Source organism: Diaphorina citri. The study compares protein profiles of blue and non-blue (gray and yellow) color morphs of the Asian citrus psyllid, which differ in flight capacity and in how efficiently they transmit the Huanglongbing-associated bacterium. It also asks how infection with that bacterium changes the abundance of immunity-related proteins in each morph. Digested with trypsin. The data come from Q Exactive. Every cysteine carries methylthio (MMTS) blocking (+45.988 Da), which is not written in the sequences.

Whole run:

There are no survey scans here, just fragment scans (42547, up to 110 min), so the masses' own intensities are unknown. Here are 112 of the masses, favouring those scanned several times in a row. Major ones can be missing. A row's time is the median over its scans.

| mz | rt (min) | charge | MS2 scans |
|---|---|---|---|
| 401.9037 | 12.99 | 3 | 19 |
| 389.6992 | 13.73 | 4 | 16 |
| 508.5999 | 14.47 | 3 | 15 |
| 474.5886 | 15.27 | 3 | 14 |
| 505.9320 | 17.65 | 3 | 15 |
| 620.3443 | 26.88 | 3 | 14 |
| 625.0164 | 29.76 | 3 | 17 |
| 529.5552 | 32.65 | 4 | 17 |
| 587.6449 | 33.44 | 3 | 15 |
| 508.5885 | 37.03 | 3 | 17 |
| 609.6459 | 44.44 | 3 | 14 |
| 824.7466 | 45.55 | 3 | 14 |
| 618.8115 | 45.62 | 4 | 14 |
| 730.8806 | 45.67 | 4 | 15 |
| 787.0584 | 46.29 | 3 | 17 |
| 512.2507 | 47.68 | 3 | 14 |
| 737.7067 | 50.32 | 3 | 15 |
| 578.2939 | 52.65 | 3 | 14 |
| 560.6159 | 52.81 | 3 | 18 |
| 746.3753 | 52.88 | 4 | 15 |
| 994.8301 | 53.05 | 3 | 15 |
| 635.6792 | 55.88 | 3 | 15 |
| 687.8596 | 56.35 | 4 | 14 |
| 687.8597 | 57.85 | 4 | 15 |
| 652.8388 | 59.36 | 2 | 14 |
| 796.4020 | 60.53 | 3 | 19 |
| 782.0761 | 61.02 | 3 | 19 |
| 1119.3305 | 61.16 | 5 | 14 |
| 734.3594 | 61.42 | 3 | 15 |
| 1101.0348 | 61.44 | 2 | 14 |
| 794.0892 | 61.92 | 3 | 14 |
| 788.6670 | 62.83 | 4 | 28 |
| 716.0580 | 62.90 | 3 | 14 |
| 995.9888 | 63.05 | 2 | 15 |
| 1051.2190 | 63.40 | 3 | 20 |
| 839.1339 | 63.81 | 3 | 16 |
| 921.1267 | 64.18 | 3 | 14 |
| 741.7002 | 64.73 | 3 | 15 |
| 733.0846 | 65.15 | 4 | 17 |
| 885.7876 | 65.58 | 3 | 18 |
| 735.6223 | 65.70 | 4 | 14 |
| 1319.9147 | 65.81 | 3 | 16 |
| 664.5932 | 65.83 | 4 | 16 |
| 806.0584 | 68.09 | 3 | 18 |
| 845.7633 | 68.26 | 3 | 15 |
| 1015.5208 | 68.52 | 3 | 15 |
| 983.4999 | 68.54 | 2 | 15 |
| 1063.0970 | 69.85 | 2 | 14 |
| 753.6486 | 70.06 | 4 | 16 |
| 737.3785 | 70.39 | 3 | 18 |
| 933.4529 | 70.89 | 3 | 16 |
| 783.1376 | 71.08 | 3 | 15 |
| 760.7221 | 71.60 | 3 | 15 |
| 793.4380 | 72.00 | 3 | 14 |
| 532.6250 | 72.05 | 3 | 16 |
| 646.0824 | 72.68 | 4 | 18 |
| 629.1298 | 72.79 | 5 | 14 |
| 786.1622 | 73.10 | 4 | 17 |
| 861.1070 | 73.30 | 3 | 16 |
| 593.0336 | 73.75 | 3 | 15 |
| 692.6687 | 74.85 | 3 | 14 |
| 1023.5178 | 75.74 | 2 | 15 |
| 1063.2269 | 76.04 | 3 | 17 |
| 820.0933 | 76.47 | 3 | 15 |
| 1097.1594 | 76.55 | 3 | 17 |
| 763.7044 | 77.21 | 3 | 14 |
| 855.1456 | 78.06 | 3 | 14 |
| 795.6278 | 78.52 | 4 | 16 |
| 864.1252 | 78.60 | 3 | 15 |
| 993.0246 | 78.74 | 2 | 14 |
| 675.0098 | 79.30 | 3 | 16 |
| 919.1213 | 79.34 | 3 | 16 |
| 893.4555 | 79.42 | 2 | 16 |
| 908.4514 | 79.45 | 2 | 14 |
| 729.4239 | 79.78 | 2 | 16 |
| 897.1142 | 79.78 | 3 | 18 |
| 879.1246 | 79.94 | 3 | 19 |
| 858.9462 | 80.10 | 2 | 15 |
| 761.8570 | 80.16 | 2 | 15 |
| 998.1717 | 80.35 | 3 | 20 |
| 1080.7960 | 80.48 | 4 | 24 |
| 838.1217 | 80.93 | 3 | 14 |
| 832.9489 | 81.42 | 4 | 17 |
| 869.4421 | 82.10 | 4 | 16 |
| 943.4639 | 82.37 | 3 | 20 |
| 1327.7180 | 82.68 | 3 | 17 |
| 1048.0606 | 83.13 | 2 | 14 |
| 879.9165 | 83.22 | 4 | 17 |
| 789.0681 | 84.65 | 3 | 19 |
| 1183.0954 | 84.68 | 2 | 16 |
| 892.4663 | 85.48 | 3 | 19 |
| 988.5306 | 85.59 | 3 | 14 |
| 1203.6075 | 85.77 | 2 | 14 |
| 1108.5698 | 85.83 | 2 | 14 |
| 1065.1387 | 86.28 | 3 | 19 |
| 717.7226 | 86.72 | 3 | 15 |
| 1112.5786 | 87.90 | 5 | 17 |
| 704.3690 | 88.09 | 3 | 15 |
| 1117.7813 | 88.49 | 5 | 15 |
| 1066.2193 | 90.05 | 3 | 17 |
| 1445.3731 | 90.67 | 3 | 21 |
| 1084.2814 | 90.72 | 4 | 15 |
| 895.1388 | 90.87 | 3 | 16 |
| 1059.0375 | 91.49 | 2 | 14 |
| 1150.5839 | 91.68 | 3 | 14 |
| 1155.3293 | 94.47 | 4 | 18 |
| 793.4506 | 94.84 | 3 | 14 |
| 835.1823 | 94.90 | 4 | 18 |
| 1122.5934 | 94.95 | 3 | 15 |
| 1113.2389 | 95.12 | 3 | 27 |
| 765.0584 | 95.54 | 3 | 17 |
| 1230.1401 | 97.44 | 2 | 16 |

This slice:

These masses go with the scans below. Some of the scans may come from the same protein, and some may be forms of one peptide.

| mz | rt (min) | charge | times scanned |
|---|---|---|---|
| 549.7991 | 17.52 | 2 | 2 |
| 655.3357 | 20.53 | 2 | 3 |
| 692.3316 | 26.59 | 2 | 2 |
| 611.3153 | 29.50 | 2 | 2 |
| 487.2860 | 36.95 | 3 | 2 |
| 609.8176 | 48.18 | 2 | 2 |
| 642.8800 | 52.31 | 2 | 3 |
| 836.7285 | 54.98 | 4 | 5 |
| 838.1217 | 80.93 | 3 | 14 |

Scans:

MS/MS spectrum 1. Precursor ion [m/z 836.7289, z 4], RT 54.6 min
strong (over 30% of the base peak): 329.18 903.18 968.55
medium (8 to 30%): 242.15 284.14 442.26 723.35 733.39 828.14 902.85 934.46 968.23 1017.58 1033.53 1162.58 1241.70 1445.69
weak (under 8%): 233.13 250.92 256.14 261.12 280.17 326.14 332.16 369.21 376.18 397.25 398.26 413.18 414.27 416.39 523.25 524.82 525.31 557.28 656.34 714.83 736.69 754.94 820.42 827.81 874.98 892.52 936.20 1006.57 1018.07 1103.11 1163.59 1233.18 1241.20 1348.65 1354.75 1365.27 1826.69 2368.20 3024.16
Ion assignments: nothing assigned
Best hit: not identified

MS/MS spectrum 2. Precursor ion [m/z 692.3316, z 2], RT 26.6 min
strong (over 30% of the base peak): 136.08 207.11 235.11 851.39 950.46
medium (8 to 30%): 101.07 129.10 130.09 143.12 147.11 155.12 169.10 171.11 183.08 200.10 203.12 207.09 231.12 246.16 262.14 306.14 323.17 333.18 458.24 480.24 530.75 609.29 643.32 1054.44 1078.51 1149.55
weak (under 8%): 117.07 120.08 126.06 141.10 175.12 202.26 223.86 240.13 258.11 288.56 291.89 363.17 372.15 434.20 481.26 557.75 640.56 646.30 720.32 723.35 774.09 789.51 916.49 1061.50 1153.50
Ion assignments: 101.07 (immonium Q); 120.08 (immonium F); 129.10 (y1-H2O); 130.09 (y1-NH3); 136.08 (immonium Y); 147.11 (y1); 200.10 (int(AQ)); 207.11 (a2); 235.11 (b2); 258.11 (int(QE)); 262.14 (y2); 306.14 (b3); 333.18 (y3); 363.17 (int(YAQ)); 372.15 (int(NQE)); 434.20 (b4); 480.24 (y4); 530.75 (y9-H2O++); 609.29 (y5); 720.32 (y6-NH3); 851.39 (y7); 950.46 (y8); 1061.50 (y9-NH3); 1078.51 (y9); 1149.55 (y10)
Best hit: AYAQVNQEFADK, near certain
From: Alpha,alpha-trehalose-phosphate synthase [UDP-forming] (LOC103520276, A0A1S4EP36)

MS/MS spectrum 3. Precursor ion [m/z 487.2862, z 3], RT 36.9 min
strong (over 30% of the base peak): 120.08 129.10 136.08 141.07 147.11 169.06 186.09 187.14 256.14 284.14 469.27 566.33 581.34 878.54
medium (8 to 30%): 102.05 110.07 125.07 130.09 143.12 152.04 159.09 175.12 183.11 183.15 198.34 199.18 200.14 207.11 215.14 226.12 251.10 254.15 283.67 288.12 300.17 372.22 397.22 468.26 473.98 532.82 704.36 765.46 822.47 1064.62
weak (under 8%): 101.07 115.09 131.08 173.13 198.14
Ion assignments: 101.07 (immonium Q); 129.10 (y1-H2O); 130.09 (y1-NH3); 147.11 (y1); 159.09 (immonium W); 169.06 (b2-NH3); 186.09 (b2); 200.14 (int(AK)); 226.12 (int(PQ)); 256.14 (int(PW-CO)); 283.67 (y5++); 284.14 (int(PW)); 300.17 (int(WL)); 372.22 (y3); 397.22 (int(LPW)); 468.26 (int(PWLA)); 469.27 (y4); 532.82 (y9++); 566.33 (y5); 581.34 (y10++); 765.46 (y7); 878.54 (y8); 1064.62 (y9)
Best hit: ANLPWLAKPPPQK, near certain
From: Activating signal cointegrator 1 complex subunit 2 homolog (LOC103508170, A0A1S3CZB2)

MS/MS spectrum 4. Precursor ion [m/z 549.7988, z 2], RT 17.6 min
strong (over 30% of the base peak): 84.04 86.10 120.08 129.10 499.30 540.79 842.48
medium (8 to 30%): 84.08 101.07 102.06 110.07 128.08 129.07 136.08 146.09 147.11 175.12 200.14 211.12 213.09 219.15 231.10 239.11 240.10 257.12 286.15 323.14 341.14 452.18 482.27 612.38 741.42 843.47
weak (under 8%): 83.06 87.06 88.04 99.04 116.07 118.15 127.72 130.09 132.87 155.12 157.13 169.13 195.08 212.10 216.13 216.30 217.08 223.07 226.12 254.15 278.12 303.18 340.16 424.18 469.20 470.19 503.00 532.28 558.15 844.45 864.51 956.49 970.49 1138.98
Ion assignments: 84.04 (immonium E-H2O); 86.10 (immonium L/I); 101.07 (a1); 102.06 (immonium E); 175.12 (y1); 213.09 (int(TE-H2O)); 231.10 (int(TE)); 239.11 (b2-H2O); 240.10 (b2-NH3); 257.12 (b2); 286.15 (y2-NH3); 303.18 (y2); 340.16 (b3-H2O); 341.14 (b3-NH3); 469.20 (b4-H2O); 470.19 (b4-NH3); 482.27 (y4-NH3); 499.30 (y4); 540.79 (p-H2O++); 612.38 (y5); 741.42 (y6); 842.48 (y7)
Best hit: QQTEIPVQR, near certain
From: Activating signal cointegrator 1 complex subunit 2 homolog (LOC103508170, A0A1S3CZB2)

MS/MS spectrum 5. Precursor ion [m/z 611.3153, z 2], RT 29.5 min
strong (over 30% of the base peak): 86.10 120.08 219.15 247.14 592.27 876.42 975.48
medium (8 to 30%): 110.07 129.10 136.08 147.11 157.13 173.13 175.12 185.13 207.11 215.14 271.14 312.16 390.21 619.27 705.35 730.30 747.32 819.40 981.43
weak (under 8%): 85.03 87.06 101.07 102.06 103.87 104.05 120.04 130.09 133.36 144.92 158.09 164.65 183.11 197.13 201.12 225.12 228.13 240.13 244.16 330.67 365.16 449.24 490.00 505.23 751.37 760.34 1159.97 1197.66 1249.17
Ion assignments: 86.10 (immonium L/I); 87.06 (immonium N); 120.08 (immonium F); 158.09 (y1-NH3); 173.13 (int(LS-CO)); 175.12 (y1); 183.11 (int(LS-H2O)); 201.12 (int(LS)); 219.15 (a2); 228.13 (int(NL)); 247.14 (b2); 271.14 (int(VGN)); 390.21 (y3); 505.23 (y4); 592.27 (y5); 705.35 (y6); 819.40 (y7); 876.42 (y8); 975.48 (y9)
Best hit: VFVGNLSDNTR, near certain
From: RNA-binding protein lark (LOC103523997, A0A1S3DTA8)

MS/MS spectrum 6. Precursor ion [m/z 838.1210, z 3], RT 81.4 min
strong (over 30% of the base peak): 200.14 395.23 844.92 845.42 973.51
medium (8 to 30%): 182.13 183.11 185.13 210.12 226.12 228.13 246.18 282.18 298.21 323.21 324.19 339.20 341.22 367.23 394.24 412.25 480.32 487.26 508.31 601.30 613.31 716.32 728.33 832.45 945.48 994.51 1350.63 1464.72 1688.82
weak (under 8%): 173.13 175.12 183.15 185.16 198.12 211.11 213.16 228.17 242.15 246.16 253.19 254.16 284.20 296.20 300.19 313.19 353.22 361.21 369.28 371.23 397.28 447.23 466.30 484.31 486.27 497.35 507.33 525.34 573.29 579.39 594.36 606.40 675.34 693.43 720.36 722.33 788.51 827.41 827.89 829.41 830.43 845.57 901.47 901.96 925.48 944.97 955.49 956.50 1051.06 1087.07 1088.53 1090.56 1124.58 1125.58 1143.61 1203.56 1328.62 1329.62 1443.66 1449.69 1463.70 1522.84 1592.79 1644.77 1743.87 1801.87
Ion assignments: nothing assigned
Best hit: unknown

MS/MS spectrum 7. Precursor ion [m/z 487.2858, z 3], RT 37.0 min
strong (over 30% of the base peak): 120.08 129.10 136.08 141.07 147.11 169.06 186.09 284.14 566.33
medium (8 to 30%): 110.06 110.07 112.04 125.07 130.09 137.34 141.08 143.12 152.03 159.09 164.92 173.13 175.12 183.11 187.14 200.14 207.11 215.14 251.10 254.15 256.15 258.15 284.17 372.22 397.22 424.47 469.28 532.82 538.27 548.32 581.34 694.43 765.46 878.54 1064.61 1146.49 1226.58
Same precursor as scan 3 and at about the same time. The peaks in common include that scan's y3, y4, y5, y7, y8, y9, y9++ and y10++.
Ion assignments: 129.10 (y1-H2O); 130.09 (y1-NH3); 147.11 (y1); 159.09 (immonium W); 169.06 (b2-NH3); 186.09 (b2); 200.14 (int(AK)); 256.15 (int(PW-CO)); 258.15 (y2-NH3); 284.14 (int(PW)); 372.22 (y3); 397.22 (int(LPW)); 469.28 (y4); 532.82 (y9++); 566.33 (y5); 581.34 (y10++); 694.43 (y6); 765.46 (y7); 878.54 (y8); 1064.61 (y9)
Best hit: ANLPWLAKPPPQK, near certain
From: Activating signal cointegrator 1 complex subunit 2 homolog (LOC103508170, A0A1S3CZB2)

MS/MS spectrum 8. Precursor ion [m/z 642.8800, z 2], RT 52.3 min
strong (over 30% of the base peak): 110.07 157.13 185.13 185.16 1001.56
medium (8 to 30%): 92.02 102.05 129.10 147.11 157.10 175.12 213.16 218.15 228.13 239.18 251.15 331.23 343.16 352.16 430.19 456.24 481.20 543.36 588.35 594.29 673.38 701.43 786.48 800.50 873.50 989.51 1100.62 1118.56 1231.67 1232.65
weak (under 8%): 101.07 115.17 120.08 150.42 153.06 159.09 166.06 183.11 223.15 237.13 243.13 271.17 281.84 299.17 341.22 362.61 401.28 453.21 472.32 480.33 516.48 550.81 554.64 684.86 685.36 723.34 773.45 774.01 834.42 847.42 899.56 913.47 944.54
Ion assignments: 129.10 (y1-H2O); 147.11 (y1); 157.13 (a2); 185.13 (b2); 218.15 (y2); 228.13 (int(VGA)); 331.23 (y3); 341.22 (b4); 343.16 (int(IND)); 430.19 (int(SIND)); 456.24 (int(INDI)); 550.81 (y11++); 673.38 (y6); 786.48 (y7); 873.50 (y8); 944.54 (y9); 1001.56 (y10); 1100.62 (y11)
Best hit: AIVGASINDILAK, near certain
From: Large ribosomal subunit protein eL24 (LOC103523531, A0A1S3DSC2)

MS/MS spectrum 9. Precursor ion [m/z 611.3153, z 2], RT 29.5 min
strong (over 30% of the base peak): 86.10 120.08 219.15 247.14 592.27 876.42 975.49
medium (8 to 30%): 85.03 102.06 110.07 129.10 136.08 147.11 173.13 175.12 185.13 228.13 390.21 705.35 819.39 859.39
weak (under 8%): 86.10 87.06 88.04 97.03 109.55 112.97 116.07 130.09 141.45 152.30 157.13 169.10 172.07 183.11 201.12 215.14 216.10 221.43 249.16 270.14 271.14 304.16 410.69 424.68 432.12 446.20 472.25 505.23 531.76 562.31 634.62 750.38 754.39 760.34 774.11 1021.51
Same precursor as scan 5 and at about the same time. Shared peaks include scan 5's y1, y3, y4, y5, y6, y7, y8 and y9.
Ion assignments: 86.10 (immonium L/I); 87.06 (immonium N); 88.04 (immonium D); 120.08 (immonium F); 172.07 (int(GN)); 173.13 (int(LS-CO)); 175.12 (y1); 183.11 (int(LS-H2O)); 201.12 (int(LS)); 216.10 (int(NT)); 219.15 (a2); 228.13 (int(NL)); 247.14 (b2); 271.14 (int(VGN)); 304.16 (int(FVG)); 390.21 (y3); 505.23 (y4); 592.27 (y5); 705.35 (y6); 819.39 (y7); 859.39 (y8-NH3); 876.42 (y8); 975.49 (y9)
Best hit: VFVGNLSDNTR, near certain
From: RNA-binding protein lark (LOC103523997, A0A1S3DTA8)

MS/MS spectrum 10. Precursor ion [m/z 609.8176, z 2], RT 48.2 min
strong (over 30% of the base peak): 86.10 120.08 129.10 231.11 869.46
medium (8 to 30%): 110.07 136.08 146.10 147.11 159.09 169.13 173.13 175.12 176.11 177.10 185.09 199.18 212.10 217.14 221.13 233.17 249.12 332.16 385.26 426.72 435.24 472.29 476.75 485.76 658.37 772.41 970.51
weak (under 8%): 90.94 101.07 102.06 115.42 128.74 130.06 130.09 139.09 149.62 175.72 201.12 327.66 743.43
Ion assignments: 86.10 (immonium L/I); 120.08 (immonium F); 159.09 (immonium W); 175.12 (y1); 185.09 (int(SP)); 212.10 (int(PN)); 221.13 (a2); 231.11 (b2-H2O); 249.12 (b2); 332.16 (b3-H2O); 385.26 (y3); 426.72 (y7-NH3++); 435.24 (y7++); 472.29 (y4); 476.75 (y8-H2O++); 485.76 (y8++); 658.37 (y5); 772.41 (y6); 869.46 (y7); 970.51 (y8)
Best hit: FTTPNWSPIR, near certain
From: Alpha,alpha-trehalose-phosphate synthase [UDP-forming] (LOC103520276, A0A1S4EP36)

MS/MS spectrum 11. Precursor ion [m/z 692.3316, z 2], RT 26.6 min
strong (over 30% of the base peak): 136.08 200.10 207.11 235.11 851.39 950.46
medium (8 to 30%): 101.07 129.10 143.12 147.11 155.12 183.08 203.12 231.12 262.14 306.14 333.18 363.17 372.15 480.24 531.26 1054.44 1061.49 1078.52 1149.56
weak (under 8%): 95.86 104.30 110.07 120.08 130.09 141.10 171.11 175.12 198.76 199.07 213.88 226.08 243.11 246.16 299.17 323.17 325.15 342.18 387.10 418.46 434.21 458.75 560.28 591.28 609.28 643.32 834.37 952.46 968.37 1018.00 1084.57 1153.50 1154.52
Same precursor as scan 2 and at about the same time. The peaks in common include that scan's y2, y3, y4, y5, y7, y8, y9 and y10.
Ion assignments: 101.07 (immonium Q); 120.08 (immonium F); 129.10 (y1-H2O); 130.09 (y1-NH3); 136.08 (immonium Y); 147.11 (y1); 200.10 (int(AQ)); 207.11 (a2); 235.11 (b2); 243.11 (int(NQ)); 262.14 (y2); 299.17 (int(AQV)); 306.14 (b3); 333.18 (y3); 342.18 (int(QVN)); 363.17 (int(YAQ)); 372.15 (int(NQE)); 434.21 (b4); 480.24 (y4); 531.26 (y9-NH3++); 591.28 (y5-H2O); 609.28 (y5); 834.37 (y7-NH3); 851.39 (y7); 950.46 (y8); 1061.49 (y9-NH3); 1078.52 (y9); 1149.56 (y10)
Best hit: AYAQVNQEFADK, near certain
From: Alpha,alpha-trehalose-phosphate synthase [UDP-forming] (LOC103520276, A0A1S4EP36)

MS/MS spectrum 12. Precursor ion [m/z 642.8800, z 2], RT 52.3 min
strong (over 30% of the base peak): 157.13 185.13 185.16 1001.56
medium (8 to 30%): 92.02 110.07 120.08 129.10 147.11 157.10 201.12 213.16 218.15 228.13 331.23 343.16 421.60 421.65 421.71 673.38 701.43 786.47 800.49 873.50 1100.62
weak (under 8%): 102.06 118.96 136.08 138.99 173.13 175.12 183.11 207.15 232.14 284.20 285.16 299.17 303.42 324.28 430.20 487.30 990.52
Same precursor as scan 8 and at about the same time. Shared peaks include that scan's y1, y2, y3, y6, y7, y8, y10 and y11.
Ion assignments: 129.10 (y1-H2O); 147.11 (y1); 157.10 (int(VG)); 157.13 (a2); 185.13 (b2); 185.16 (int(IV-CO)); 201.12 (y2-NH3); 213.16 (int(IV)); 218.15 (y2); 228.13 (int(IN)); 284.20 (b3); 331.23 (y3); 343.16 (int(IND)); 673.38 (y6); 786.47 (y7); 873.50 (y8); 1001.56 (y10); 1100.62 (y11)
Best hit: AIVGASINDILAK, near certain
From: Large ribosomal subunit protein eL24 (LOC103523531, A0A1S3DSC2)

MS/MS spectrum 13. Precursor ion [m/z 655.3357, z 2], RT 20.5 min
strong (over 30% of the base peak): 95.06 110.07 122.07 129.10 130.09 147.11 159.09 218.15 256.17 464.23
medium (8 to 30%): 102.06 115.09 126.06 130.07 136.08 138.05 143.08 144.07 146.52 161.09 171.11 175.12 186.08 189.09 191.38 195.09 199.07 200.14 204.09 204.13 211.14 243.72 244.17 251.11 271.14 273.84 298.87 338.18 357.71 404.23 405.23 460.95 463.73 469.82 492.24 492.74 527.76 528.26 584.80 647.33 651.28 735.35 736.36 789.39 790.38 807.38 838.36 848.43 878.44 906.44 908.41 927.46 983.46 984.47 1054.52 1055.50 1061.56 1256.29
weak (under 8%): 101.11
Ion assignments: nothing assigned
Best hit: not identified

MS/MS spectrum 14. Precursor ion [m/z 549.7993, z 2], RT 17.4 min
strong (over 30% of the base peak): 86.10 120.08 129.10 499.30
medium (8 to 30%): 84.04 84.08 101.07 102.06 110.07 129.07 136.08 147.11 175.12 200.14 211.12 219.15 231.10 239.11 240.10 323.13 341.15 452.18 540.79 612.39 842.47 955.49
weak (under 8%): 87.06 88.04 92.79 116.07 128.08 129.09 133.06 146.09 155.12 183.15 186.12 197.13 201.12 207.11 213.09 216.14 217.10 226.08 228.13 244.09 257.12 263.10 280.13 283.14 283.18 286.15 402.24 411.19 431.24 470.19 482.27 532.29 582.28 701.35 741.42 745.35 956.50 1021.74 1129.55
The same precursor as scan 4 and at about the same time. The peaks in common include scan 4's b2, y1, y4, y5, y6 and y7.
Ion assignments: 84.04 (immonium E-H2O); 86.10 (immonium L/I); 101.07 (a1); 102.06 (immonium E); 175.12 (y1); 239.11 (b2-H2O); 240.10 (b2-NH3); 257.12 (b2); 286.15 (y2-NH3); 341.15 (b3-NH3); 402.24 (y3); 470.19 (b4-NH3); 482.27 (y4-NH3); 499.30 (y4); 540.79 (p-H2O++); 612.39 (y5); 741.42 (y6); 842.47 (y7)
Best hit: QQTEIPVQR, near certain
From: Activating signal cointegrator 1 complex subunit 2 homolog (LOC103508170, A0A1S3CZB2)

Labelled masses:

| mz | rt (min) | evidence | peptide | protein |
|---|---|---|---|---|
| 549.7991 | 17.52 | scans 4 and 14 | QQTEIPVQR | Activating signal cointegrator 1 complex subunit 2 homolog (A0A1S3CZB2) |
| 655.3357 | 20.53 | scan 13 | unknown | - |
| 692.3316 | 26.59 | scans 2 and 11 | AYAQVNQEFADK | Alpha,alpha-trehalose-phosphate synthase [UDP-forming] (A0A1S4EP36) |
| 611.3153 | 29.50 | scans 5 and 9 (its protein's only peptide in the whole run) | VFVGNLSDNTR | RNA-binding protein lark (A0A1S3DTA8) (rests on one peptide) |
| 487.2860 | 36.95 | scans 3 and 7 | ANLPWLAKPPPQK | Activating signal cointegrator 1 complex subunit 2 homolog (A0A1S3CZB2) |
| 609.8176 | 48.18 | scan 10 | FTTPNWSPIR | Alpha,alpha-trehalose-phosphate synthase [UDP-forming] (A0A1S4EP36) |
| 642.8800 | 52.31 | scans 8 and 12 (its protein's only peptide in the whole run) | AIVGASINDILAK | Large ribosomal subunit protein eL24 (A0A1S3DSC2) (rests on one peptide) |
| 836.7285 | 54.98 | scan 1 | unknown | - |
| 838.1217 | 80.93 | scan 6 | unknown | - |

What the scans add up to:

- Scans 2, 10 and 11: 2 peptides of Alpha,alpha-trehalose-phosphate synthase [UDP-forming] (LOC103520276, A0A1S4EP36). These scans cover residues 139-150 and 367-376 of its 602 residues.
- Scans 3, 4, 7 and 14: 2 peptides of Activating signal cointegrator 1 complex subunit 2 homolog (LOC103508170, A0A1S3CZB2). These scans cover residues 41-53 and 179-187 of its 349 residues.